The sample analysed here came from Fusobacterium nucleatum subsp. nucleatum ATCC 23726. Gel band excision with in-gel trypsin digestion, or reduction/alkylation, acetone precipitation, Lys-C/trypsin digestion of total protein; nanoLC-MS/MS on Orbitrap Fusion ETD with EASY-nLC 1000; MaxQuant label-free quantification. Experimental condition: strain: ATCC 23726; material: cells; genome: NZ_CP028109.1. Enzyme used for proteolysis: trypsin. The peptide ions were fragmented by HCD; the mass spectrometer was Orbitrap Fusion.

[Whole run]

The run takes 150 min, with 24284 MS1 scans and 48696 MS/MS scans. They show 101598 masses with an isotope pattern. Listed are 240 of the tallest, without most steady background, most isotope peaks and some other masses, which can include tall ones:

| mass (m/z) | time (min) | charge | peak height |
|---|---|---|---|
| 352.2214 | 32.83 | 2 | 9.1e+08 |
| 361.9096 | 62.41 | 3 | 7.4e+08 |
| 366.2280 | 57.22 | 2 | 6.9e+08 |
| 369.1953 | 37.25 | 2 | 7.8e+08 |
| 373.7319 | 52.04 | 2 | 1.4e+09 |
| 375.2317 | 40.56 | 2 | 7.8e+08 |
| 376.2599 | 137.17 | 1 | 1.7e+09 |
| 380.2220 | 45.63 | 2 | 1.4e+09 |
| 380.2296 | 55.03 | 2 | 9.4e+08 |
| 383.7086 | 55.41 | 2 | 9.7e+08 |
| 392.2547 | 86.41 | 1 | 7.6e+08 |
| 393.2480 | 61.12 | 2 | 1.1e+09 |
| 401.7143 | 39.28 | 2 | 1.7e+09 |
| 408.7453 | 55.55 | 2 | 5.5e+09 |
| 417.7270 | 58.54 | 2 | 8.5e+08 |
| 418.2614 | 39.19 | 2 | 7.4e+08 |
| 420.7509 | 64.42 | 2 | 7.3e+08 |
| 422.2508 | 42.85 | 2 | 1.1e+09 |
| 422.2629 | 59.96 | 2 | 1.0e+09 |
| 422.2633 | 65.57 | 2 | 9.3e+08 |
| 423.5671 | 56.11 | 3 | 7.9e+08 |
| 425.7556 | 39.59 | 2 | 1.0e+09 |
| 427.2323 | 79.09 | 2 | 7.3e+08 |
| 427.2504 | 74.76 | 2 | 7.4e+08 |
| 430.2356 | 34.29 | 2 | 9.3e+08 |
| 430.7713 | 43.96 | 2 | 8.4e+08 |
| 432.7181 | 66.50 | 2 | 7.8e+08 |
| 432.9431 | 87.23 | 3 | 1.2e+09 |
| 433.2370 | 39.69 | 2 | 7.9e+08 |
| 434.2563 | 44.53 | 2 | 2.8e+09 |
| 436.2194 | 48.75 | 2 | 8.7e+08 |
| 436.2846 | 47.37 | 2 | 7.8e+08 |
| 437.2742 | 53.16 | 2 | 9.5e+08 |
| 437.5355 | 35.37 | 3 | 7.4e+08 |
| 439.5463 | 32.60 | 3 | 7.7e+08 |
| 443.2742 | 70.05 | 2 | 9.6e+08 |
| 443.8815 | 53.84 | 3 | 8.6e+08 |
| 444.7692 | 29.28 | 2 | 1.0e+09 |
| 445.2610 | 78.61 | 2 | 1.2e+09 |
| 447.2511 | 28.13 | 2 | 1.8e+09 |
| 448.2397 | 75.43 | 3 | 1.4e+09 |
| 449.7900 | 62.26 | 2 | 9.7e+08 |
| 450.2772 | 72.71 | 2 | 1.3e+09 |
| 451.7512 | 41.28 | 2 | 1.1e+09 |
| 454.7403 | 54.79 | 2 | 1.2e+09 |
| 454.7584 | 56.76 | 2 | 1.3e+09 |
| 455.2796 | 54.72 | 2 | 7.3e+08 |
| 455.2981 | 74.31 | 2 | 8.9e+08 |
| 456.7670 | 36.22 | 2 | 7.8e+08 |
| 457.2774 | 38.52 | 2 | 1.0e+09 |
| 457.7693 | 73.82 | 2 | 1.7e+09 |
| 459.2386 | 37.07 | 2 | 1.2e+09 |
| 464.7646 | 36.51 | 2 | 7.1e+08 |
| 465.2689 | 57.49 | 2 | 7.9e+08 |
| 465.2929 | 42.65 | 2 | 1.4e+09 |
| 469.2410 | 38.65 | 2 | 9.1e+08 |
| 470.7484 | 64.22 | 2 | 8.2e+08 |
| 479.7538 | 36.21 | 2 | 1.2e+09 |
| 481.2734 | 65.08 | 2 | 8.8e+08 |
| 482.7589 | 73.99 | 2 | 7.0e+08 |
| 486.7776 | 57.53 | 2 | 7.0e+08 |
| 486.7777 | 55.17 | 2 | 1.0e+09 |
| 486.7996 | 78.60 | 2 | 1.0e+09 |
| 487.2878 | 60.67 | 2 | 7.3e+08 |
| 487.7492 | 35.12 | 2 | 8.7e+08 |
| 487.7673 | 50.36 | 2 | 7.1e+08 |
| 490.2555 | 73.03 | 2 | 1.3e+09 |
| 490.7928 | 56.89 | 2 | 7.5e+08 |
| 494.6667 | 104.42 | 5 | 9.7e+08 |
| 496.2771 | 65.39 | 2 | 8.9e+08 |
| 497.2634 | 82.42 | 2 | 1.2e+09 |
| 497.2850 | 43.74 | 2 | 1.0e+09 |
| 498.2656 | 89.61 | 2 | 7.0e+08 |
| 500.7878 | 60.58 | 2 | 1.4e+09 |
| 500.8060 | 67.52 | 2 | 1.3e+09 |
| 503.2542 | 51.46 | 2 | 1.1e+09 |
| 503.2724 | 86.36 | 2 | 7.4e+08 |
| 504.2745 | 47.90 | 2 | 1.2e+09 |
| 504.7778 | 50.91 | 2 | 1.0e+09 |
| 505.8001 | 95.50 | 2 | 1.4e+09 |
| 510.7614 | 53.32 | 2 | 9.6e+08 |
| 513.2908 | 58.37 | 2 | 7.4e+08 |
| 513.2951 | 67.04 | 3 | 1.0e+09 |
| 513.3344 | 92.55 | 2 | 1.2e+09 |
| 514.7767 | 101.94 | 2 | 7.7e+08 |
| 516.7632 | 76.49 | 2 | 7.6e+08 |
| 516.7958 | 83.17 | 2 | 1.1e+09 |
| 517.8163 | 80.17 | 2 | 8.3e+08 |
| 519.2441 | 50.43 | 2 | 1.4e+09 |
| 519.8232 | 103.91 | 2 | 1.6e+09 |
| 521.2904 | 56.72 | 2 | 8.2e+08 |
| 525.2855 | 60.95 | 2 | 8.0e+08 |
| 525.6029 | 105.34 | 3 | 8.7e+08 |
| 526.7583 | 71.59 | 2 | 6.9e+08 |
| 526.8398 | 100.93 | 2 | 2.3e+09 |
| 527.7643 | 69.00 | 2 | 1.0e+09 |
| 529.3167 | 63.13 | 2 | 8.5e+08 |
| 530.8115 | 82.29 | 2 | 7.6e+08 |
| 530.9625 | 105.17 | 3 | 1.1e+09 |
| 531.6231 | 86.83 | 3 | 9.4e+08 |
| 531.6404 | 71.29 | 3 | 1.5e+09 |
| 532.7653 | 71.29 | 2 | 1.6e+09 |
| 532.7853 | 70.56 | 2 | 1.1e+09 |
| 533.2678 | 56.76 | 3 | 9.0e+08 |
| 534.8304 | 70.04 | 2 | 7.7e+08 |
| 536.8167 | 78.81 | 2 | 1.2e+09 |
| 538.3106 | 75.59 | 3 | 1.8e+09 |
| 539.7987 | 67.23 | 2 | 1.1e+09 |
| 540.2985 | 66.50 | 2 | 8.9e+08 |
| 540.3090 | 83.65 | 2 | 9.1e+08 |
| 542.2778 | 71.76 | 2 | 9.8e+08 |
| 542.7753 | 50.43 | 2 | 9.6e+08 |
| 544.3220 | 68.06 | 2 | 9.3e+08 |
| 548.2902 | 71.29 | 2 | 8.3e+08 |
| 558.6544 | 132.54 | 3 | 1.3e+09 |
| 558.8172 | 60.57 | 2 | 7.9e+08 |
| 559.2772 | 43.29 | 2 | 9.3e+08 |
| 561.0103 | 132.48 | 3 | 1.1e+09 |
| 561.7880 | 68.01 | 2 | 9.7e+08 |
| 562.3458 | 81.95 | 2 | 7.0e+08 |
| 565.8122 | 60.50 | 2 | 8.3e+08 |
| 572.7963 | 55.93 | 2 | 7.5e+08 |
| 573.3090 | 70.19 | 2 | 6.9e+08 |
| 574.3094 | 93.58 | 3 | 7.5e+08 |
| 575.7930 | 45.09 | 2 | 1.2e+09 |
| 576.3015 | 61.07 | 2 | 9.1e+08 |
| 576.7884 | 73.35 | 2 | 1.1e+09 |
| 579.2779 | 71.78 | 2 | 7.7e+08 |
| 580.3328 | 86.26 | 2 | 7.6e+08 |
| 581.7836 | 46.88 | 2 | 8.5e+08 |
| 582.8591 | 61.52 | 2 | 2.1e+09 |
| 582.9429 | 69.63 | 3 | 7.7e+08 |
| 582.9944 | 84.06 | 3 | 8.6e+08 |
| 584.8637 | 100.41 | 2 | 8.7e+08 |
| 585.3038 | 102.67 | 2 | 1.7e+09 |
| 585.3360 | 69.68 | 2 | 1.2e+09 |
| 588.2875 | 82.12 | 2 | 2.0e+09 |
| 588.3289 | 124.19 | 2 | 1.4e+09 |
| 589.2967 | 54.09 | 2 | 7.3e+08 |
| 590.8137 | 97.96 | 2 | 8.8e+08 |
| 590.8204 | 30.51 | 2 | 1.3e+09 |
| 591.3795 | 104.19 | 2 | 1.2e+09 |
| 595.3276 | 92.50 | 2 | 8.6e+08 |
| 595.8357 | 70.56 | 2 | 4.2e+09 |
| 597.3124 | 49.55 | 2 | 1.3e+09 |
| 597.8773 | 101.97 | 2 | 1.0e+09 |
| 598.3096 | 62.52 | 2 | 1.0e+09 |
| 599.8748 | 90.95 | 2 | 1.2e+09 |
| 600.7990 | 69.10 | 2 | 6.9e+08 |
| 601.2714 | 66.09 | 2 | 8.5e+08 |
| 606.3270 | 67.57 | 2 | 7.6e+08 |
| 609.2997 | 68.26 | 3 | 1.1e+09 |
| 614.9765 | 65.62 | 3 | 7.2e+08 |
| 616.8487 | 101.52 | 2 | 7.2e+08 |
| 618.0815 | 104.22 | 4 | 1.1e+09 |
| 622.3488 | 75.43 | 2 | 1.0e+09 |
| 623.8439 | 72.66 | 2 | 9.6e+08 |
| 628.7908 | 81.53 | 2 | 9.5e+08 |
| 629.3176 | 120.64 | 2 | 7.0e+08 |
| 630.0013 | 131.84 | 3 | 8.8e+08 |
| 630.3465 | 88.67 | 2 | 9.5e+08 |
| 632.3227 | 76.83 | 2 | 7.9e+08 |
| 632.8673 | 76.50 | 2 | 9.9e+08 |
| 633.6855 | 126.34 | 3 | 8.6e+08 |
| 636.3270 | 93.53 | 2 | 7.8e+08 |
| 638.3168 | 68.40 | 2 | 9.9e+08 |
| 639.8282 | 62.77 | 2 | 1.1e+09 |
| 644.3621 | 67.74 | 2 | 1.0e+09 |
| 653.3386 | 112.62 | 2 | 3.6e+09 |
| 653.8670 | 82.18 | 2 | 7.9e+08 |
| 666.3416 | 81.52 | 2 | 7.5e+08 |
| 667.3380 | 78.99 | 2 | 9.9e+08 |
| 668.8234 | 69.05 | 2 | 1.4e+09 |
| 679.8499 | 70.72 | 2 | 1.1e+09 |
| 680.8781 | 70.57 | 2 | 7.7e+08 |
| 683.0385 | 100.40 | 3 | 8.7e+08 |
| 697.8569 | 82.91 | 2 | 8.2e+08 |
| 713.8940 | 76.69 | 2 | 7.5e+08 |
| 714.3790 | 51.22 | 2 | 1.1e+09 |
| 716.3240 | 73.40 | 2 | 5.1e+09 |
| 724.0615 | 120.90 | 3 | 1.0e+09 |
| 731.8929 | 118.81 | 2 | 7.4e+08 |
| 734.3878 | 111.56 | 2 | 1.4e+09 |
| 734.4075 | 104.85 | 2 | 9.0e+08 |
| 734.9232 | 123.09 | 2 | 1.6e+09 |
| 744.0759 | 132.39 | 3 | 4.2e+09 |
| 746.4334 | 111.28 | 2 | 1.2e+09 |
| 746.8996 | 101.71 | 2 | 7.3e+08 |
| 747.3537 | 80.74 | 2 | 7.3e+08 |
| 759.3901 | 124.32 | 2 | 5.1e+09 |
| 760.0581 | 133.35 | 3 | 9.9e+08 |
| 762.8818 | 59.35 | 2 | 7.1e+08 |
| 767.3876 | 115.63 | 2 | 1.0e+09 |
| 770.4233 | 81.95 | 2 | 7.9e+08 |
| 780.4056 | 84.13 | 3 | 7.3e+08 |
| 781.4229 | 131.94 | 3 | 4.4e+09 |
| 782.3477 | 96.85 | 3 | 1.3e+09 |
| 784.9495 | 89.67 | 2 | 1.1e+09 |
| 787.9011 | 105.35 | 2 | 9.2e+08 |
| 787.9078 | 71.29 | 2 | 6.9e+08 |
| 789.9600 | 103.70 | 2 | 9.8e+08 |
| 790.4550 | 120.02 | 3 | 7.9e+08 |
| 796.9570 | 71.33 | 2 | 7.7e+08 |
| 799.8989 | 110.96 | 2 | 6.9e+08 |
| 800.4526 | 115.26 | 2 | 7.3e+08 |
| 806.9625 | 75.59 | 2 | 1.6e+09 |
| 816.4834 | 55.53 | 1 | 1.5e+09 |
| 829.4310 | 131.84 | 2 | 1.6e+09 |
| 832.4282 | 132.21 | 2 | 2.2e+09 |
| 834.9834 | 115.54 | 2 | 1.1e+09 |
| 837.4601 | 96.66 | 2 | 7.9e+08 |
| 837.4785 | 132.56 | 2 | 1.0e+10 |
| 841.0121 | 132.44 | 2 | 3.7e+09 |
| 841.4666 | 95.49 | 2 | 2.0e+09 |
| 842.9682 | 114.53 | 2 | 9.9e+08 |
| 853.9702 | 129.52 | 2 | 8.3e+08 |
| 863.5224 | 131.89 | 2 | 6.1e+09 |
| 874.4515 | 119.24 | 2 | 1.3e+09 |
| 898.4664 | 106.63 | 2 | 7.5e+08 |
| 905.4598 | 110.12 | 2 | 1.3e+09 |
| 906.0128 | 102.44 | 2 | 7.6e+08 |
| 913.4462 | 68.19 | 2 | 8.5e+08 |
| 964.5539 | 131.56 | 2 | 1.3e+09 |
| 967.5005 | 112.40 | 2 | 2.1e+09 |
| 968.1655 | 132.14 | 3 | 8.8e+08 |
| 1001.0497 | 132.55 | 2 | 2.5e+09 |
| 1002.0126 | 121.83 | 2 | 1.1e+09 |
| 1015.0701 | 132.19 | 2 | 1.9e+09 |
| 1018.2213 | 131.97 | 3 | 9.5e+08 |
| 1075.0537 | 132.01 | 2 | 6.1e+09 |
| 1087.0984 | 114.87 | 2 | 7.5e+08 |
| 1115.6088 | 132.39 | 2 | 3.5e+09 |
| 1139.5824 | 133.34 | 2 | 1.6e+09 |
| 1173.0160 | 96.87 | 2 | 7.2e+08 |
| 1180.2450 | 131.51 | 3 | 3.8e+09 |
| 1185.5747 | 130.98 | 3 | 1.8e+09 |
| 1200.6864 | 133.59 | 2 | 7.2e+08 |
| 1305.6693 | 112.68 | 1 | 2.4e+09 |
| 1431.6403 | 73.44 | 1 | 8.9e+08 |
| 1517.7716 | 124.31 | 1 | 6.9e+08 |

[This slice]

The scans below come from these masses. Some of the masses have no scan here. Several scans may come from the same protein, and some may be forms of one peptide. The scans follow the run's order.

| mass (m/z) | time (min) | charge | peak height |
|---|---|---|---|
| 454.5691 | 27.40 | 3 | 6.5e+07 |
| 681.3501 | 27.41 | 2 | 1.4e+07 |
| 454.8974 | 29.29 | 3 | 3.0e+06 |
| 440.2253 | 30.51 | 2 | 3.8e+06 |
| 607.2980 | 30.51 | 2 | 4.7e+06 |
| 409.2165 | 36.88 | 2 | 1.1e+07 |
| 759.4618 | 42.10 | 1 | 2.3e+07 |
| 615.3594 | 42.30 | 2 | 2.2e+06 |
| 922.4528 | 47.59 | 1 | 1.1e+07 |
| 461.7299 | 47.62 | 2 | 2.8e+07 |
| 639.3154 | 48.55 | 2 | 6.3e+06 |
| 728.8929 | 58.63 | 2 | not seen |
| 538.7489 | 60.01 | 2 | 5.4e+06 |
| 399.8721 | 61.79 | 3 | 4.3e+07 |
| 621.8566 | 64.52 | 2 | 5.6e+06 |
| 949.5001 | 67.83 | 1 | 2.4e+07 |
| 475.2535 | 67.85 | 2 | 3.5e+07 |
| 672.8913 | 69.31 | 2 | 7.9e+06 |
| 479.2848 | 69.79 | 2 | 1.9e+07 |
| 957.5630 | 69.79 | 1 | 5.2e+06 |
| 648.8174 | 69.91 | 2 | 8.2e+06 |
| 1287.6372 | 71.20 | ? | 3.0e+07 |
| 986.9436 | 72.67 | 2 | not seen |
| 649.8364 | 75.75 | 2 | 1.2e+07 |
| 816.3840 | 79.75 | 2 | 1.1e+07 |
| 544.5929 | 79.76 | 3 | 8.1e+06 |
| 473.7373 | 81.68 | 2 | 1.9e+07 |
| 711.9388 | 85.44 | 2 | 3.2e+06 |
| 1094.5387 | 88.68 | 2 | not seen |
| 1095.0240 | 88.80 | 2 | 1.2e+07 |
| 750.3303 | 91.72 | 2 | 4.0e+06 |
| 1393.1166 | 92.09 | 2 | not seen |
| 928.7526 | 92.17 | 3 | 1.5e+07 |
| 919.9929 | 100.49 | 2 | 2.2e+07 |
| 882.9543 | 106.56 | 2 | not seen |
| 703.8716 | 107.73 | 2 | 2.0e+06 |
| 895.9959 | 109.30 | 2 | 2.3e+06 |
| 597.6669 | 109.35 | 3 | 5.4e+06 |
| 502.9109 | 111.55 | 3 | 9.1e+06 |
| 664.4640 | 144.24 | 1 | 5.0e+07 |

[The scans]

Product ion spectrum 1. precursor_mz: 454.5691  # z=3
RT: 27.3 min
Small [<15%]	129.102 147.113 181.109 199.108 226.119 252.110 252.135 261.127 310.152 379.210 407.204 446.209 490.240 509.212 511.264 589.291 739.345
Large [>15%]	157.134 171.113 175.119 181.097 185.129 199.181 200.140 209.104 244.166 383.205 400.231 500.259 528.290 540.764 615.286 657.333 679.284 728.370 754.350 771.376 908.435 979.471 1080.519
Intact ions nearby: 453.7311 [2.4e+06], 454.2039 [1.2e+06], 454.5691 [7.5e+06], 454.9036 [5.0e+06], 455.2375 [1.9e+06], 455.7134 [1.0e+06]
Sequence: IAPTAHNEQPQR
Conf.: 0.99
From: Nitroreductase family protein (HMPREF0397_0434, D5RB49)
Explained peaks:
y6+	771.38
y3+	400.23
a2+	157.13
y1+	175.12
y5+	657.33
y7+	908.44
y4+	528.29
b2+	185.13
y3-NH3+	383.21
y8+	979.47
int(PT-H2O)	181.10
int(PT-CO)	171.11
int(AH)	209.10
y9+	1080.52
y6-NH3+	754.35
y9++	540.76
y10++	589.29
y4-NH3+	511.26
int(PT)	199.11
int(HN)	252.11
int(PTAH)	407.20
int(AH-CO)	181.11
y7-NH3++	446.21
y8++	490.24
int(HNEQ)	509.21
int(QP)	226.12
int(TAH)	310.15

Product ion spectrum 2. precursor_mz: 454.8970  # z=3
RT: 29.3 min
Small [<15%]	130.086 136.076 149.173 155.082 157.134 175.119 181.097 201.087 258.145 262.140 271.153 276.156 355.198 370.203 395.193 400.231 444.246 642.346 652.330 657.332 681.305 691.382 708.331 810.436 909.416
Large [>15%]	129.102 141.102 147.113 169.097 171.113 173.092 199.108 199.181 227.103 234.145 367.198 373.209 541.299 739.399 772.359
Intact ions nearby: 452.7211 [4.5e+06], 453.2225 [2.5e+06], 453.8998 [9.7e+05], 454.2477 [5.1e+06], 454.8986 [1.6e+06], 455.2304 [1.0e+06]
Relative to scan 1, the neutral mass is about 0.98 Da heavier. The peaks in common include that scan's y1+, y3+ and y5+. Shifted by that mass: scan 1's y6+ to 772.36, y7+ to 909.42.
Sequence: IAPTAHN[Deamidated]EQPQR
Conf.: 0.85
From: Nitroreductase family protein (HMPREF0397_0434, D5RB49)
Explained peaks:
y6+	772.36
a2+	157.13
y3+	400.23
y1+	175.12
y5+	657.33
y7+	909.42

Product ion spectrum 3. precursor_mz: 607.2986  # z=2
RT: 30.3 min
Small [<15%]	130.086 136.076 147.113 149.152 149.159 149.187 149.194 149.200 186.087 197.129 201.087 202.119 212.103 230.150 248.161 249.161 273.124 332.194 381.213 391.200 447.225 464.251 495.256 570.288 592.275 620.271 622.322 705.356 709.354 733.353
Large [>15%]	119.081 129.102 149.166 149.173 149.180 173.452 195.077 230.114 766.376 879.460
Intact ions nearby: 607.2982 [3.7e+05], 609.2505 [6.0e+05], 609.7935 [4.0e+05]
Sequence: unidentified

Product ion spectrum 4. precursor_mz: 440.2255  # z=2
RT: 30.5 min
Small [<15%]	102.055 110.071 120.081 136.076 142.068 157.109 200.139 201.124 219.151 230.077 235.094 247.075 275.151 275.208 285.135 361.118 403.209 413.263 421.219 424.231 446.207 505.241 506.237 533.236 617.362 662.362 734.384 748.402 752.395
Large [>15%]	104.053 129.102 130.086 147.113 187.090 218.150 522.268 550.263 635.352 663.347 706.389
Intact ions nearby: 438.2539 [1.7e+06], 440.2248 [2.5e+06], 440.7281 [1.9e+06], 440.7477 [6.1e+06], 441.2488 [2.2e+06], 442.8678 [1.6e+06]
Sequence: MMDNIKK
Conf.: 0.95
From: TIGR00370 family protein (HMPREF0397_1182, D5RD97)
Explained peaks:
y1-H2O+	129.10
y1-NH3+	130.09
y1+	147.11
imm M	104.05
y2+	275.21
int(MDN)	361.12
a2+	235.09
y5+	617.36
y6+	748.40
Likely interfering peptide: RYTELAK (2+, m/z 440.75): y2+ 218.15, b3+ 421.22, b4+ 550.26, b5+ 663.35, b6+ 734.38

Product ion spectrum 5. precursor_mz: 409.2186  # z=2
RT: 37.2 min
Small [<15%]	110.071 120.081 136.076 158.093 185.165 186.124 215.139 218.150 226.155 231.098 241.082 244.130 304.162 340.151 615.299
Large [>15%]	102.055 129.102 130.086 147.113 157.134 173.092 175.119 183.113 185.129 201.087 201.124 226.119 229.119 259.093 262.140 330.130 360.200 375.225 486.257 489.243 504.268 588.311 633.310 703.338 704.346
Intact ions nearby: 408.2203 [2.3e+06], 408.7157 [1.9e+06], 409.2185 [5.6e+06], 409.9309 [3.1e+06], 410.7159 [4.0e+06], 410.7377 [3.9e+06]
Sequence: IAEELDK
Conf.: 0.98
From: Lipoprotein (HMPREF0397_0988, D5RCQ3)
Explained peaks:
y1-H2O+	129.10
y2+	262.14
y1+	147.11
int(AE)	201.09
y1-NH3+	130.09
a2+	157.13
int(AEE)	330.13
y6+	704.35
y3+	375.23
int(LD)	229.12
int(EE)	259.09
int(LD-CO)	201.12
int(AE-CO)	173.09
y4+	504.27
imm E	102.06
b2+	185.13
y4-H2O+	486.26
y5+	633.31
y2-H2O+	244.13
int(EE-CO)	231.10
int(EE-H2O)	241.08
y5-H2O+	615.30

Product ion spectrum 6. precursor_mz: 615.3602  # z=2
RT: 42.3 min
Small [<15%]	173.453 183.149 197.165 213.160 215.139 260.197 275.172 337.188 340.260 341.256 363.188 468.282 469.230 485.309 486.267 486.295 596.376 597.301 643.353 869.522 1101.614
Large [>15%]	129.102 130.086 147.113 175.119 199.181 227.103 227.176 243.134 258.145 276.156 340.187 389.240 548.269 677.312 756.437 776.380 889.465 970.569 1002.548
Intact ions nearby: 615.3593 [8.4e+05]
Sequence: KVILVEGQTDK
Conf.: 0.99
From: Uncharacterized protein (HMPREF0397_0777, D5RC42)
Explained peaks:
y1-H2O+	129.10
y1+	147.11
y9+	1002.55
y7+	776.38
y5+	548.27
y8+	889.47
y6+	677.31
y1-NH3+	130.09
y3+	363.19
y10+	1101.61
b3+	341.26
Likely interfering peptide: TC[Carbamidomethyl]TLLNKPER (2+, m/z 616.33): y1+ 175.12, y5+ 643.35, y6+ 756.44, y7+ 869.52, y8+ 970.57

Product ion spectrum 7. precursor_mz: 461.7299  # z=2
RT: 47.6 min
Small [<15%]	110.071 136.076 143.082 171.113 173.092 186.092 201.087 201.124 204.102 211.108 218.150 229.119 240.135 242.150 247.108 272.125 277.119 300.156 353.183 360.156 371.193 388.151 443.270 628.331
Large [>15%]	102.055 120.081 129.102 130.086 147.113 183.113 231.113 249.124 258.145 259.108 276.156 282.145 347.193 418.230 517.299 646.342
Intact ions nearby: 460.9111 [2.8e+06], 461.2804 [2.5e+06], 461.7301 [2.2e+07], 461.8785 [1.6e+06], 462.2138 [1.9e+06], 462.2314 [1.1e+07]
Sequence: EFEVAAEK
Conf.: 0.99
From: Lipoprotein (HMPREF0397_0988, D5RCQ3)
Explained peaks:
y4+	418.23
imm F	120.08
a2+	249.12
y1+	147.11
a1+	102.06
y2-H2O+	258.15
y3+	347.19
y5+	517.30
y2+	276.16
y1-H2O+	129.10
b2-H2O+	259.11
y6+	646.34
y1-NH3+	130.09
int(EVA-H2O)	282.15
b3-H2O+	388.15
y6-H2O+	628.33
int(AA)	143.08
int(EV-CO)	201.12
int(EVA)	300.16
int(VA)	171.11
b2+	277.12
int(AE)	201.09
int(VAA)	242.15
int(EV)	229.12
int(AAE)	272.13
int(EVAA)	371.19
int(EV-H2O)	211.11
int(AE-CO)	173.09

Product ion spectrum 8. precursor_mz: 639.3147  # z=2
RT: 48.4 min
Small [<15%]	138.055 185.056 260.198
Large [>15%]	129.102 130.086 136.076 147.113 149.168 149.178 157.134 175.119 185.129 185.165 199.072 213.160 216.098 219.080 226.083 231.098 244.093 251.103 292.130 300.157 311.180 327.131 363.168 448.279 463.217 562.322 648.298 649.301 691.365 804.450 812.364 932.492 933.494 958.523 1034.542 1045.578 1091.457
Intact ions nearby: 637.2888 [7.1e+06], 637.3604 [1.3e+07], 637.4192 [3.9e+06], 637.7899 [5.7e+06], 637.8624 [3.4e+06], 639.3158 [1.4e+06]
Sequence: NETELENSTLK
Conf.: 0.99
From: Uncharacterized protein (HMPREF0397_0777, D5RC42)
Explained peaks:
y1-H2O+	129.10
a2+	216.10
y1+	147.11
y7+	804.45
y9+	1034.54
y6+	691.37
b2+	244.09
b2-H2O+	226.08
y8+	933.49
y5+	562.32
y1-NH3+	130.09
y4+	448.28
b3-H2O+	327.13
y2+	260.20

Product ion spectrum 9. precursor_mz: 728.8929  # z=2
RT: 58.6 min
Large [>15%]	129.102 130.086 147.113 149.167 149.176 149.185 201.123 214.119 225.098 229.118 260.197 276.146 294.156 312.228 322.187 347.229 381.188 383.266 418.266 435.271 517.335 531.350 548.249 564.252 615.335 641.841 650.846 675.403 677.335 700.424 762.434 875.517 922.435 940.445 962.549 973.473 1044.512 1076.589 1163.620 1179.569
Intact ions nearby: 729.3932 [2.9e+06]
Sequence: GVHSNSISGTVASLK
Conf.: 0.99
From: Peptidase M16 inactive domain protein (HMPREF0397_0164, D5RAC9)
Explained peaks:
b3-H2O+	276.15
b3+	294.16
y4+	418.27
y1+	147.11
y3+	347.23
y12+	1163.62
a2+	129.10
y8+	762.43
y13++	650.85
int(HS)	225.10
y2+	260.20
y13-H2O++	641.84
y11+	1076.59
y1-NH3+	130.09
b10-H2O+	922.44
b10+	940.45
b4+	381.19
int(SI)	201.12
y10+	962.55
y9+	875.52
y7+	675.40
y5+	517.34
b6-H2O+	564.25
b13-H2O+	1179.57
b7-H2O+	677.34

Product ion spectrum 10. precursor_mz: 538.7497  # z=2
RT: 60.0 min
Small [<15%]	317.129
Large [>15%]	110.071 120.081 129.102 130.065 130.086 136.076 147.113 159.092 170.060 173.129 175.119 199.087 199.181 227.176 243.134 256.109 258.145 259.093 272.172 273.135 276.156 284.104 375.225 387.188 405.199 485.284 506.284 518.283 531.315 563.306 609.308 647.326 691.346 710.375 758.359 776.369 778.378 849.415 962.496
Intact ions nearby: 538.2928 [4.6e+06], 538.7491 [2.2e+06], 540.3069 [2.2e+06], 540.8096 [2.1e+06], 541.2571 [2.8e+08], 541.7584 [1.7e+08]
Sequence: NWEEIEEK
Conf.: 0.99
From: Uncharacterized protein (HMPREF0397_0777, D5RC42)
Explained peaks:
y1-H2O+	129.10
a2+	273.14
y1+	147.11
y1-NH3+	130.09
y6+	776.37
imm W	159.09
y2-H2O+	258.15
y3-H2O+	387.19
y2+	276.16
y5+	647.33
y4+	518.28
y3+	405.20
y6-H2O+	758.36
b2-NH3+	284.10

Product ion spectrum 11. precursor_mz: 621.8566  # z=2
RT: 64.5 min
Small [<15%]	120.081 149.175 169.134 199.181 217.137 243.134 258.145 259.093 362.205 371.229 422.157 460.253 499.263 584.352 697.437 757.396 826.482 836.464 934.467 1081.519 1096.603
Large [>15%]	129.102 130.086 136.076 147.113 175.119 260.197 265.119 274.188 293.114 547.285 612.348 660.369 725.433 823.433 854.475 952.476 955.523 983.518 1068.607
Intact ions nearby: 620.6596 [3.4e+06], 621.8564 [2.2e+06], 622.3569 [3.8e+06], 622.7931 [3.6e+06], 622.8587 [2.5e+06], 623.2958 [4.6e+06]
Sequence: ERNVIIEEIK
Conf.: 0.99
From: Peptidase M16 inactive domain protein (HMPREF0397_0164, D5RAC9)
Explained peaks:
b8+	983.52
y1+	147.11
b7+	854.48
y1-H2O+	129.10
y2+	260.20
a8+	955.52
b5+	612.35
y1-NH3+	130.09
b6+	725.43
a9+	1068.61
a7+	826.48
b4+	499.26
y3-H2O+	371.23
b9+	1096.60
b7-H2O+	836.46
a6+	697.44
a5+	584.35
Likely interfering peptide: YEEYLSGEVR (2+, m/z 622.79): y1+ 175.12, y2+ 274.19, b2+ 293.11, b3+ 422.16, y4+ 460.25, y5+ 547.29, y6+ 660.37, y7+ 823.43, y8+ 952.48, y9+ 1081.52

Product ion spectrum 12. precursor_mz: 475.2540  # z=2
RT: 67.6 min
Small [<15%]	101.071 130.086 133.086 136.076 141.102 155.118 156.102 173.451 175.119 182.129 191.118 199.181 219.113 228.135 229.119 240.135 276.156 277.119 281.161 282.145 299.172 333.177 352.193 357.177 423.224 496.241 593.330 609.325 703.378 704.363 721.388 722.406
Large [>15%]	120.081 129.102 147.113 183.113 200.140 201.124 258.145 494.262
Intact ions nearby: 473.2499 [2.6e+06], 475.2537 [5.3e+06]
Sequence: DIQVAFEK
Conf.: 0.99
From: Lipoprotein (HMPREF0397_0988, D5RCQ3)
Explained peaks:
a2+	201.12
int(QV-CO)	200.14
imm F	120.08
y1+	147.11
y4+	494.26
y2-H2O+	258.15
y1-H2O+	129.10
y3+	423.22
y2+	276.16
y6-NH3+	704.36
imm Q	101.07
y1-NH3+	130.09
int(QV)	228.14
y5+	593.33
b2+	229.12
int(AF)	219.11
int(QVA)	299.17
int(AF-CO)	191.12
int(FE)	277.12
y6-H2O++	352.19
y6+	721.39
y6-H2O+	703.38
b3+	357.18

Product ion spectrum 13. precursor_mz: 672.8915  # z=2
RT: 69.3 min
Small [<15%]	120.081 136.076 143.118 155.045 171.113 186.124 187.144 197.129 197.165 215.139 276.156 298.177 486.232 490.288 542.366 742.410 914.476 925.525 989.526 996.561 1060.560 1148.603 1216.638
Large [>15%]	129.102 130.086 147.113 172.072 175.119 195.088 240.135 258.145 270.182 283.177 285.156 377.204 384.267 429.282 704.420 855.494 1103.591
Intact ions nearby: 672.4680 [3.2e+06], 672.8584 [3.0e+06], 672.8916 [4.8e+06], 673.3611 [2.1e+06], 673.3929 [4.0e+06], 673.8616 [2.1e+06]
Sequence: KLDNGITLITEK
Conf.: 0.99
From: Peptidase M16 inactive domain protein (HMPREF0397_0164, D5RAC9)
Explained peaks:
y1-H2O+	129.10
y1+	147.11
y3+	377.20
y1-NH3+	130.09
y2-H2O+	258.15
b8+	855.49
y10+	1103.59
y6+	704.42
y4+	490.29
y2+	276.16
b7+	742.41
Likely interfering peptide: GNLANWM[Oxidation]IPGKK (2+, m/z 672.86): b2+ 172.07, b3+ 285.16, y4+ 429.28, y5+ 542.37, y8+ 989.53, y9+ 1060.56

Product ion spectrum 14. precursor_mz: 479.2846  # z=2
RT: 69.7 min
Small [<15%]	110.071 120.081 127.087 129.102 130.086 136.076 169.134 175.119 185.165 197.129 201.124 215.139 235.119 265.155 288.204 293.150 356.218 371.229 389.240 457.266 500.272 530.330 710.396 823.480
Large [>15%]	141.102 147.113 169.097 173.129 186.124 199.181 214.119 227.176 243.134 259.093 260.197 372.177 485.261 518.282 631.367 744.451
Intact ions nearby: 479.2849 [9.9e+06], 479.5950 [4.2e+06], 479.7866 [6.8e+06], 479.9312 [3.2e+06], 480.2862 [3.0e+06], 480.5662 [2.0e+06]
Against scan 11, the neutral mass is about 285.14 Da lighter. The peaks in common include scan 11's y1+ and y2+. Moved by the same mass: scan 11's b4+ to 214.12 (b2+ here).
Sequence: NVIIEEIK
Conf.: 0.99
From: Peptidase M16 inactive domain protein (HMPREF0397_0164, D5RAC9)
Explained peaks:
a2+	186.12
int(IEE)	372.18
y6+	744.45
y5+	631.37
y2+	260.20
b2+	214.12
int(IIEE)	485.26
y4+	518.28
int(IE)	243.13
int(II-CO)	199.18
y1+	147.11
int(II)	227.18
int(EE)	259.09
y3-H2O+	371.23
y1-H2O+	129.10
int(IIE)	356.22
y4-H2O+	500.27
y3+	389.24
int(IE-CO)	215.14
y1-NH3+	130.09

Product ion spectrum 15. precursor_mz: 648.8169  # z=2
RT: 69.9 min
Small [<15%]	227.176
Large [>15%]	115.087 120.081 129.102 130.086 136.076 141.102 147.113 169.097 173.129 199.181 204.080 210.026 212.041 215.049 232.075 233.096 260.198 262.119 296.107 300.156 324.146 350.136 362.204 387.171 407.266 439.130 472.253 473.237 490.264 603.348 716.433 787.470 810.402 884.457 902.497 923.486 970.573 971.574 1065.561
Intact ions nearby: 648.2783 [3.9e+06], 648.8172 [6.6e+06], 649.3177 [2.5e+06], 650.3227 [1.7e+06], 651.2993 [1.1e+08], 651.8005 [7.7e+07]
Sequence: AC[Carbamidomethyl]YDALLQNTK
Conf.: 0.99
From: Uncharacterized protein (HMPREF0397_0777, D5RC42)
Explained peaks:
b2+	232.08
imm Y	136.08
y1-H2O+	129.10
y5+	603.35
y1+	147.11
y3+	362.20
y8+	902.50
a2+	204.08
y4-NH3+	473.24
y9+	1065.56
int(YDA)	350.14
y4+	490.26
y7+	787.47
y6+	716.43
y1-NH3+	130.09
int(DAL)	300.16
int(C[Carbamidomethyl]YD)	439.13
y4-H2O+	472.25

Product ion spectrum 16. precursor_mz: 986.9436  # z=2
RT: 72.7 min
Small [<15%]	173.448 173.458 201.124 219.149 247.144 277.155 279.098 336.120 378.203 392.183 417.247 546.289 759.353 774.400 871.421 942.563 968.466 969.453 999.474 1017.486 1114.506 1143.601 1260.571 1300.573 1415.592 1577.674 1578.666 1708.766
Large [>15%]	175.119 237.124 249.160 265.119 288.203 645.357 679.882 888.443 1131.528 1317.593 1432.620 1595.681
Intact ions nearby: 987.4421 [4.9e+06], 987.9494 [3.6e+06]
Sequence: TYIYDGENENEVEEIR
Conf.: 0.99
From: GDYXXLXY protein (HMPREF0397_1251, D5RDG6)
Explained peaks:
a2+	237.12
b2+	265.12
y11+	1317.59
y12+	1432.62
y13+	1595.68
y9+	1131.53
y2+	288.20
y1+	175.12
y7+	888.44
int(YI-CO)	249.16
y5+	645.36
y4+	546.29
y3+	417.25
b3+	378.20
y8+	1017.49
y10+	1260.57
y6+	774.40
int(YI)	277.16
y14+	1708.77
y12-NH3+	1415.59
int(YD)	279.10
y11-NH3+	1300.57
y9-NH3+	1114.51
int(IYD)	392.18
y8-H2O+	999.47
y7-NH3+	871.42
y13-NH3+	1578.67
y13-H2O+	1577.67
int(YDG)	336.12

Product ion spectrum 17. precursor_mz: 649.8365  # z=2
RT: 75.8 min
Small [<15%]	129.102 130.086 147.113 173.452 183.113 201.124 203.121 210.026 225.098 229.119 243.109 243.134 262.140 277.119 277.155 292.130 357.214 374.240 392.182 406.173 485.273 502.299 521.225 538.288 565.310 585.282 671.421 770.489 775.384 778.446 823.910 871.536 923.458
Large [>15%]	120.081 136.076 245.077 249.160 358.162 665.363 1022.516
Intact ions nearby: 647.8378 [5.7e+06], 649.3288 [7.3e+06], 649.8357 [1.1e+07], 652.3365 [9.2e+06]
Sequence: YIDEIYQNIK
Conf.: 0.99
From: Type I restriction modification DNA specificity domain protein (HMPREF0397_1359, D5RDS4)
Explained peaks:
imm Y	136.08
a2+	249.16
int(IDE)	358.16
int(DE)	245.08
y5+	665.36
y8+	1022.52
int(ID-CO)	201.12
y3+	374.24
int(YQ)	292.13
b2+	277.16
y1+	147.11
int(YQN)	406.17
y1-H2O+	129.10
int(QN)	243.11
b3+	392.18
y4+	502.30
y4-NH3+	485.27
y6+	778.45
int(ID)	229.12
b4+	521.23
y3-NH3+	357.21
int(EI)	243.13
y1-NH3+	130.09

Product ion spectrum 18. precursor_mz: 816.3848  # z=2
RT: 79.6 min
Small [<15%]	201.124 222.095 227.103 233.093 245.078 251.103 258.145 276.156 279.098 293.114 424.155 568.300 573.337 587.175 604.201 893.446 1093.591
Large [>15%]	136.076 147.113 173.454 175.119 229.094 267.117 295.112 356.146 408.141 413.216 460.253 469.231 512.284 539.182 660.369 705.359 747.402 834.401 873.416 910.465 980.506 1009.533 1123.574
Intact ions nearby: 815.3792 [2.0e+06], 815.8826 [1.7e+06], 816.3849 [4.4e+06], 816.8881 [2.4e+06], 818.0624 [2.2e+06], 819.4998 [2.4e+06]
Sequence: MYEDIPEEIVHEK
Conf.: 0.99
From: Peptidase M16 inactive domain protein (HMPREF0397_0164, D5RAC9)
Explained peaks:
a2+	267.12
y8+	980.51
imm Y	136.08
y3+	413.22
b2+	295.11
int(YED)	408.14
b4+	539.18
int(PEE)	356.15
y4+	512.28
int(IPEE)	469.23
int(PEEIVH)	705.36
y1+	147.11
int(ED)	245.08
y2-H2O+	258.15
int(YE)	293.11
y2+	276.16
b3+	424.16
int(PEEIV)	568.30
int(PE)	227.10
y9+	1093.59
Likely interfering peptide: YDNNNVYSSLGLDR (2+, m/z 815.38): y1+ 175.12, b2+ 279.10, y4+ 460.25, y5+ 573.34, y6+ 660.37, y7+ 747.40, y8+ 910.47, y9+ 1009.53, y10+ 1123.57

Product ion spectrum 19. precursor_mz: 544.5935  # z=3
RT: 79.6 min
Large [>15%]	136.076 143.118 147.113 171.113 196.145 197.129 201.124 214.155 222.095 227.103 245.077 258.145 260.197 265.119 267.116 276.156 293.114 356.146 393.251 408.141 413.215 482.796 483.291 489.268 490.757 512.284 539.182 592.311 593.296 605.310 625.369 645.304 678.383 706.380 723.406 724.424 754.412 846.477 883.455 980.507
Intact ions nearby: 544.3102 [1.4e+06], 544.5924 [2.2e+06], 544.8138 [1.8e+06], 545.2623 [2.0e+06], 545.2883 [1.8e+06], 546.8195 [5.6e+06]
Same neutral mass as scan 18, at another charge and at about the same time. The peaks in common include that scan's b4+, y1+, y2+, y3+, y4+ and y8+.
Sequence: MYEDIPEEIVHEK
Conf.: 0.99
From: Peptidase M16 inactive domain protein (HMPREF0397_0164, D5RAC9)
Explained peaks:
y1+	147.11
a2+	267.12
y8+	980.51
imm Y	136.08
y3+	413.22
int(YED)	408.14
y8++	490.76
y4+	512.28
y6+	754.41
int(PEE)	356.15
y7+	883.46
y2-H2O+	258.15
y2+	276.16
b4+	539.18
y5+	625.37

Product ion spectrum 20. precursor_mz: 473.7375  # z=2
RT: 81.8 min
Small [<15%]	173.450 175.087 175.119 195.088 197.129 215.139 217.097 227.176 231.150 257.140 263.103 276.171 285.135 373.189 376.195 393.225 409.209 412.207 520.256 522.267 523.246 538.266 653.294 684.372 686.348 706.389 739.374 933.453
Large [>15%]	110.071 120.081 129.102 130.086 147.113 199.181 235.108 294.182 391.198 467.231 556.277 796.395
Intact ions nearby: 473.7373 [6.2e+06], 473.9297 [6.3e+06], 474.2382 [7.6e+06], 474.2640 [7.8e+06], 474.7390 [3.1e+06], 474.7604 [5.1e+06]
Sequence: DFKFDFK
Conf.: 0.99
From: Nitroreductase family protein (HMPREF0397_0434, D5RB49)
Explained peaks:
y1-H2O+	129.10
imm F	120.08
y2+	294.18
a2+	235.11
y1+	147.11
y4+	556.28
y1-NH3+	130.09
b3+	391.20
y2-H2O+	276.17
b4+	538.27
y5+	684.37
b2+	263.10
y3+	409.21
b3-H2O+	373.19
b5+	653.29
b4-H2O+	520.26
Likely interfering peptide: LLIFHGSYLNSR (3+, m/z 473.93): y1+ 175.12, b2+ 227.18, y3+ 376.20, y6+ 739.37, y7+ 796.40, y8+ 933.45

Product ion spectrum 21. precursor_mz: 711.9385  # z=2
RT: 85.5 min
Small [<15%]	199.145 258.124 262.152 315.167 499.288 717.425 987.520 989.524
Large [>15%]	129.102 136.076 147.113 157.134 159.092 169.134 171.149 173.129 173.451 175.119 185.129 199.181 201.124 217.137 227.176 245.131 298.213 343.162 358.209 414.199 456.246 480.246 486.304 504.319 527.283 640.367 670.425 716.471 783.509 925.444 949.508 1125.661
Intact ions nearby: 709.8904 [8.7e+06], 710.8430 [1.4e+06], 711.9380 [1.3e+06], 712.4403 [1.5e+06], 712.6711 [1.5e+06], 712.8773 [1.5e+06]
Sequence: IALGGDIIALKPNK
Conf.: 0.99
From: Type I restriction modification DNA specificity domain protein (HMPREF0397_1359, D5RDS4)
Explained peaks:
y3+	358.21
b2+	185.13
y1-H2O+	129.10
a2+	157.13
b6+	527.28
int(LGGD)	343.16
y6+	670.43
y7+	783.51
y4+	486.30
y11+	1125.66
y1+	147.11
b7+	640.37
b3+	298.21
a6+	499.29

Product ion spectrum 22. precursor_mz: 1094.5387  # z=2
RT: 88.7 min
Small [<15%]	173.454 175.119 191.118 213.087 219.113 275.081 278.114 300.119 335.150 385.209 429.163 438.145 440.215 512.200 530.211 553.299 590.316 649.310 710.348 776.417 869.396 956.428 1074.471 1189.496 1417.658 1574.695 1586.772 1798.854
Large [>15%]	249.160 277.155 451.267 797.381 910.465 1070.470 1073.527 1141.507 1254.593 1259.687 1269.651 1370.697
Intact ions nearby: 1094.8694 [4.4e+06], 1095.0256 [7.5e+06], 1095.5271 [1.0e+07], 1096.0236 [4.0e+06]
Sequence: LYNPNSETPVYISSGDYIR
Conf.: 0.90
From: a variant or close relative of TIGR00370 family protein (HMPREF0397_1182, D5RD97)
Explained peaks:
y11+	1269.65
y7+	797.38
a2+	249.16
y9+	1073.53
y12+	1370.70
y8+	910.47
y3+	451.27
b2+	277.16
y1+	175.12
y14+	1586.77
int(YN)	278.11
y6+	710.35

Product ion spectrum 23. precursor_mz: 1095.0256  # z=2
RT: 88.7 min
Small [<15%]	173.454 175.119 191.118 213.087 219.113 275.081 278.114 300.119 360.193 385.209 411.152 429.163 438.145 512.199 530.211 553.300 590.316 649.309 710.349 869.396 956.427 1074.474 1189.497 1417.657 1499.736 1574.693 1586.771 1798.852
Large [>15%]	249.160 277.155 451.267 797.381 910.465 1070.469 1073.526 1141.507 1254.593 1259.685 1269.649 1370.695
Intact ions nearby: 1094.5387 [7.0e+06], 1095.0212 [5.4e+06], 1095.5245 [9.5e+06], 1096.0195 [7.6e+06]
Sequence: LYNPDSETPVYISSGDYIR
Conf.: 0.99
From: TIGR00370 family protein (HMPREF0397_1182, D5RD97)
Explained peaks:
y11+	1269.65
y7+	797.38
a2+	249.16
y3+	451.27
y8+	910.47
y9+	1073.53
y12+	1370.70
b2+	277.16
y1+	175.12
y14+	1586.77
y16+	1798.85
int(PDS)	300.12
int(PD)	213.09
int(PDSE)	429.16
int(PDSET)	530.21
y6+	710.35
int(YN)	278.11
int(PVY)	360.19
y13+	1499.74

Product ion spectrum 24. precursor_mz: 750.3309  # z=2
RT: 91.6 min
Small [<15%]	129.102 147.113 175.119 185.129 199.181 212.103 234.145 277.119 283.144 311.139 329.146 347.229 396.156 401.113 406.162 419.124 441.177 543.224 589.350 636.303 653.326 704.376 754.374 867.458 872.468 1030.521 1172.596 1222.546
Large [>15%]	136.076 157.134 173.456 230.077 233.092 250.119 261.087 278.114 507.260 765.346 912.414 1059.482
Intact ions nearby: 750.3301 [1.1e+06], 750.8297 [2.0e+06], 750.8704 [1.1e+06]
Sequence: YNYFFEEC[Carbamidomethyl]ISK
Conf.: 0.99
From: Type I restriction modification DNA specificity domain protein (HMPREF0397_1359, D5RDS4)
Explained peaks:
imm Y	136.08
b2+	278.11
y7+	912.41
a2+	250.12
y4+	507.26
b2-NH3+	261.09
y8+	1059.48
y6+	765.35
y2+	234.15
y5+	636.30
y1-H2O+	129.10
y1+	147.11
int(YF-CO)	283.14
int(FE)	277.12
int(FEE)	406.16
y3+	347.23
b3+	441.18
int(YF)	311.14
int(EEC[Carbamidomethyl])	419.12
int(EEC[Carbamidomethyl]-H2O)	401.11
y9+	1222.55

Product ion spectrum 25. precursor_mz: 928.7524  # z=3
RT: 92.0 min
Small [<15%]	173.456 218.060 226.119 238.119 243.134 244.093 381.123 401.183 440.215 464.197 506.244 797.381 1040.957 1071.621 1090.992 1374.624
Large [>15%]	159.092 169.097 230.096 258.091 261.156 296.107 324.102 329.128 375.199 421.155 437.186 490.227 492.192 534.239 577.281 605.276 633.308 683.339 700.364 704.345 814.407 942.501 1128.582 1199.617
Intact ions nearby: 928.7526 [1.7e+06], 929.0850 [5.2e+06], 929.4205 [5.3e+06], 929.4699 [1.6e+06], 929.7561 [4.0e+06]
Sequence: APC[Carbamidomethyl]YLVC[Carbamidomethyl]GYNEEEAWKNPLDNNK
Conf.: 0.99
From: Nitroreductase family protein (HMPREF0397_0434, D5RB49)
Explained peaks:
y6+	700.36
b3+	329.13
y7+	814.41
int(PC[Carbamidomethyl])	258.09
int(PC[Carbamidomethyl]Y)	421.16
y3+	375.20
int(PC[Carbamidomethyl]YL)	534.24
y8+	942.50
int(C[Carbamidomethyl]YL)	437.19
y4+	490.23
int(C[Carbamidomethyl]Y-CO)	296.11
b4+	492.19
int(C[Carbamidomethyl]Y)	324.10
imm W	159.09
a5+	577.28
y9+	1128.58
b5+	605.28
y6-NH3+	683.34
b2+	169.10
y10+	1199.62
y2+	261.16
int(PC[Carbamidomethyl]YLV)	633.31
int(PC[Carbamidomethyl]-CO)	230.10
b6+	704.35
y7-NH3+	797.38
a4+	464.20
int(C[Carbamidomethyl]GY)	381.12
int(C[Carbamidomethyl]G)	218.06
int(NPLD)	440.22
y17++	1040.96
int(NE)	244.09

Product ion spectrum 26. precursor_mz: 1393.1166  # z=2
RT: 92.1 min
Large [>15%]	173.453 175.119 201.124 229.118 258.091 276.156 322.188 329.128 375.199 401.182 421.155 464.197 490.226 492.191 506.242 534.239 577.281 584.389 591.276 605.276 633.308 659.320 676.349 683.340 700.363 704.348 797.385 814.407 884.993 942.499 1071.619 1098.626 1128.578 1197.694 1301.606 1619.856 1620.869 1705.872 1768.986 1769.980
Relative to scan 25, this peptide measures about 0.98 Da heavier. Recurring here: scan 25's b5+, b6+, y3+, y4+, y6+, y7+, y8+ and y9+.
Sequence: APC[Carbamidomethyl]YLVC[Carbamidomethyl]GYN[Deamidated]EEEAWKNPLDNNK
Conf.: 0.75
Also possible: APC[Carbamidomethyl]YLVC[Carbamidomethyl]GYNEEEAWKNPLDNNK as its M+1 isotope, probability 0.10
From: Nitroreductase family protein (HMPREF0397_0434, D5RB49)
Explained peaks, taking the likeliest candidate:
y6+	700.36
int(PC[Carbamidomethyl]Y)	421.16
int(PC[Carbamidomethyl]YL)	534.24
b3+	329.13
a5+	577.28
b5+	605.28
y7+	814.41
y3+	375.20
y8+	942.50
b4+	492.19
y6-NH3+	683.34
a4+	464.20
y4+	490.23
b6+	704.35
int(PC[Carbamidomethyl]YLV)	633.31
a6+	676.35
y9+	1128.58
y7-NH3+	797.39

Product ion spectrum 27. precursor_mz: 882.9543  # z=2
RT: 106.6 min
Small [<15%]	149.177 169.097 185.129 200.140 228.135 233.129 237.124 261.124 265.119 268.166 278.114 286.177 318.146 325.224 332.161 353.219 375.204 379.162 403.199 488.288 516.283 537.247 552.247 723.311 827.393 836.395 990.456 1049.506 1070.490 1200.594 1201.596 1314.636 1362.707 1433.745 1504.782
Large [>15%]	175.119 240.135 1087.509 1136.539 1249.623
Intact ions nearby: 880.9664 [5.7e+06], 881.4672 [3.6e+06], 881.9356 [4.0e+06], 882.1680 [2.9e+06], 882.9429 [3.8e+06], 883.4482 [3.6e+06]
Sequence: YPAAIISNVLGEGMSSR
Conf.: 0.99
From: Peptidase M16 inactive domain protein (HMPREF0397_0164, D5RAC9)
Explained peaks:
y11+	1136.54
y12+	1249.62
int(PAA)	240.14
y1+	175.12
b4+	403.20
int(PAAI)	353.22
y8+	836.40
y7+	723.31
a5+	488.29
b2+	261.12
b3+	332.16
a2+	233.13
y13+	1362.71
y5+	537.25
y14+	1433.75
y10+	1049.51
y15+	1504.78
a4+	375.20
b5+	516.28
Likely interfering peptide: LATYNIPYGAYMMVR (2+, m/z 881.94): b2+ 185.13, b3+ 286.18, y7+ 827.39, y8+ 990.46, y9+ 1087.51, y10+ 1200.59, y11+ 1314.64

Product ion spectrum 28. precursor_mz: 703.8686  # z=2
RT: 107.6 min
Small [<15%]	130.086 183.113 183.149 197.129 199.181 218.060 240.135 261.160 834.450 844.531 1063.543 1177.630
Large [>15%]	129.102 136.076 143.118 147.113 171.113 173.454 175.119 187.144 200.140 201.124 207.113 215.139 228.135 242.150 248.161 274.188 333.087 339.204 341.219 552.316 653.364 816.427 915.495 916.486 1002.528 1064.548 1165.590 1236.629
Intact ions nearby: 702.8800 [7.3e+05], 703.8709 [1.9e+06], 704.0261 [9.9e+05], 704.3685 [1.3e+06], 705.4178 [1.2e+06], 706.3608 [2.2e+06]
Sequence: GLAYSVYTYLTR
Conf.: 0.99
From: Peptidase M16 inactive domain protein (HMPREF0397_0164, D5RAC9)
Explained peaks:
int(LT-CO)	187.14
y8+	1002.53
imm Y	136.08
y6+	816.43
b2+	171.11
a2+	143.12
b3+	242.15
int(LT)	215.14
y7+	915.50
y1+	175.12
y9+	1165.59
y5+	653.36
y4+	552.32
y10+	1236.63
int(LT-H2O)	197.13

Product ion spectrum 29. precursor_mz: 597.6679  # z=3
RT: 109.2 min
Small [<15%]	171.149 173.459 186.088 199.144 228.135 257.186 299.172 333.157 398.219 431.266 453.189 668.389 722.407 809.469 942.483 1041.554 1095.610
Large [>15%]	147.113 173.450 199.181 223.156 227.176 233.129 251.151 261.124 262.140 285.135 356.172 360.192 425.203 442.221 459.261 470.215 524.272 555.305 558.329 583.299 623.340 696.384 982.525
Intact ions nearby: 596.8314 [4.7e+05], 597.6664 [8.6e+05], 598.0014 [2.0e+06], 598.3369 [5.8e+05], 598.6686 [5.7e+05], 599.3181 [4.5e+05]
Sequence: LLNAFHIPYVVVYDK
Conf.: 0.99
From: Uncharacterized protein (HMPREF0397_0777, D5RC42)
Explained peaks:
a2+	199.18
y8+	982.53
int(NAFH)	470.22
y3+	425.20
int(PYV)	360.19
int(PYVV)	459.26
y4+	524.27
y2+	262.14
y1+	147.11
int(PY)	261.12
b6+	696.38
y5+	623.34
b2+	227.18
int(PYVVV)	558.33
int(HI-CO)	223.16
int(FH)	285.14
int(PY-CO)	233.13
int(HI)	251.15
int(AFH)	356.17
y6+	722.41
int(FHI)	398.22
int(LN)	228.14
int(NAF)	333.16
a6+	668.39
y9+	1095.61
int(NA)	186.09
int(VV)	199.14
b7+	809.47
int(LNA)	299.17
int(VV-CO)	171.15

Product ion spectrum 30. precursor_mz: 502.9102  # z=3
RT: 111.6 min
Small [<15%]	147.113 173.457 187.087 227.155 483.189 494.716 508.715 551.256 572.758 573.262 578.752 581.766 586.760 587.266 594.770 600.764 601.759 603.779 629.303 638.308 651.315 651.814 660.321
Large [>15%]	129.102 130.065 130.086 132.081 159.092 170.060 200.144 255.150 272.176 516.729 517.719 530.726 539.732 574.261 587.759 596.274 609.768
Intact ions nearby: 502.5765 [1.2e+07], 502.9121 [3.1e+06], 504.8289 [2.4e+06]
Sequence: no confident match

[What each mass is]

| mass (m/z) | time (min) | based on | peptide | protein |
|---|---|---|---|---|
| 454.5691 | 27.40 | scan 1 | IAPTAHNEQPQR | Nitroreductase family protein (D5RB49) |
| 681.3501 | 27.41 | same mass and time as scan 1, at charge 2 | IAPTAHNEQPQR | Nitroreductase family protein (D5RB49) |
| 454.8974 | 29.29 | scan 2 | IAPTAHN[Deamidated]EQPQR | Nitroreductase family protein (D5RB49) |
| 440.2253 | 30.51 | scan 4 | MMDNIKK | TIGR00370 family protein (D5RD97) |
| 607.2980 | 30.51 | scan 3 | unknown | - |
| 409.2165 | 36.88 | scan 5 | IAEELDK | Lipoprotein (D5RCQ3) |
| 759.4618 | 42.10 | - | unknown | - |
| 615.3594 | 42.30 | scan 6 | KVILVEGQTDK | Uncharacterized protein (D5RC42) |
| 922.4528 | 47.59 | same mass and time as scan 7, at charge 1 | EFEVAAEK | Lipoprotein (D5RCQ3) |
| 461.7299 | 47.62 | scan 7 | EFEVAAEK | Lipoprotein (D5RCQ3) |
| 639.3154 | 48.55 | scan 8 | NETELENSTLK | Uncharacterized protein (D5RC42) |
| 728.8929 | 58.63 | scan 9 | GVHSNSISGTVASLK | Peptidase M16 inactive domain protein (D5RAC9) |
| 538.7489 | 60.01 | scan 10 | NWEEIEEK | Uncharacterized protein (D5RC42) |
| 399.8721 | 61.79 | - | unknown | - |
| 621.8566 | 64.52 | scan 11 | ERNVIIEEIK | Peptidase M16 inactive domain protein (D5RAC9) |
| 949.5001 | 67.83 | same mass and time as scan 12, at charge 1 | DIQVAFEK | Lipoprotein (D5RCQ3) |
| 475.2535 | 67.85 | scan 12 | DIQVAFEK | Lipoprotein (D5RCQ3) |
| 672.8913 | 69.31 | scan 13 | KLDNGITLITEK | Peptidase M16 inactive domain protein (D5RAC9) |
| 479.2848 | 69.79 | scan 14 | NVIIEEIK | Peptidase M16 inactive domain protein (D5RAC9) |
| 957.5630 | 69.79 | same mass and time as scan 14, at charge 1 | NVIIEEIK | Peptidase M16 inactive domain protein (D5RAC9) |
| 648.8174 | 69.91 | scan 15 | AC[Carbamidomethyl]YDALLQNTK | Uncharacterized protein (D5RC42) |
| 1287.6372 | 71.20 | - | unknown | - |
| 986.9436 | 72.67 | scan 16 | TYIYDGENENEVEEIR | GDYXXLXY protein (D5RDG6) |
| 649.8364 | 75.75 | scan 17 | YIDEIYQNIK | Type I restriction modification DNA specificity domain protein (D5RDS4) |
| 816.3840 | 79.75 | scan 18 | MYEDIPEEIVHEK | Peptidase M16 inactive domain protein (D5RAC9) |
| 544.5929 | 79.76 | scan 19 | MYEDIPEEIVHEK | Peptidase M16 inactive domain protein (D5RAC9) |
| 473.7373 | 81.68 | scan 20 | DFKFDFK | Nitroreductase family protein (D5RB49) |
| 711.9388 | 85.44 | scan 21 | IALGGDIIALKPNK | Type I restriction modification DNA specificity domain protein (D5RDS4) |
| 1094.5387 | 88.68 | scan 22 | LYNPNSETPVYISSGDYIR | a variant or close relative of TIGR00370 family protein (D5RD97) |
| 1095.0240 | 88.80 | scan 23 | LYNPDSETPVYISSGDYIR | TIGR00370 family protein (D5RD97) |
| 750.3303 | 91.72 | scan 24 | YNYFFEEC[Carbamidomethyl]ISK | Type I restriction modification DNA specificity domain protein (D5RDS4) |
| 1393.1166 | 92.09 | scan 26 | APC[Carbamidomethyl]YLVC[Carbamidomethyl]GYN[Deamidated]EEEAWKNPLDNNK (uncertain) | Nitroreductase family protein (D5RB49) |
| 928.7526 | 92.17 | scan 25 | APC[Carbamidomethyl]YLVC[Carbamidomethyl]GYNEEEAWKNPLDNNK | Nitroreductase family protein (D5RB49) |
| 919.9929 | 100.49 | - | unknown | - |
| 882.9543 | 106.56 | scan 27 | YPAAIISNVLGEGMSSR | Peptidase M16 inactive domain protein (D5RAC9) |
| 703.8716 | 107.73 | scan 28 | GLAYSVYTYLTR | Peptidase M16 inactive domain protein (D5RAC9) |
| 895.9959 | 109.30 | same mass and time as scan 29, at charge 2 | LLNAFHIPYVVVYDK | Uncharacterized protein (D5RC42) |
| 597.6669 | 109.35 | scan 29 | LLNAFHIPYVVVYDK | Uncharacterized protein (D5RC42) |
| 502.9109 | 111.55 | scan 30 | unknown | - |
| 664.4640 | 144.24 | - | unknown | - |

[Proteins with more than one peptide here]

- Scans 1, 2, 20, 25 and 26: 3 peptides of Nitroreductase family protein (HMPREF0397_0434, D5RB49). These scans cover residues 35-46 and 62-91 of its 171 residues.
- Scans 4, 22 and 23: 3 peptides of TIGR00370 family protein (HMPREF0397_1182, D5RD97) or of its close relatives.
- Scans 5, 7 and 12: 3 peptides of Lipoprotein (HMPREF0397_0988, D5RCQ3). These scans cover residues 35-42, 51-58 and 65-71 of its 98 residues.
- Scans 6, 8, 10, 15 and 29: 5 peptides of Uncharacterized protein (HMPREF0397_0777, D5RC42). These scans cover residues 106-113, 214-224, 293-303, 337-351 and 358-368 of its 438 residues.
- Scans 9, 11, 13, 14, 18, 19, 27 and 28: 7 peptides of Peptidase M16 inactive domain protein (HMPREF0397_0164, D5RAC9). These scans cover residues 8-19, 121-143, 151-165, 255-271 and 281-292 of its 408 residues.
- Scans 17, 21 and 24: 3 peptides of Type I restriction modification DNA specificity domain protein (HMPREF0397_1359, D5RDS4). These scans cover residues 215-224, 265-275 and 316-329 of its 455 residues.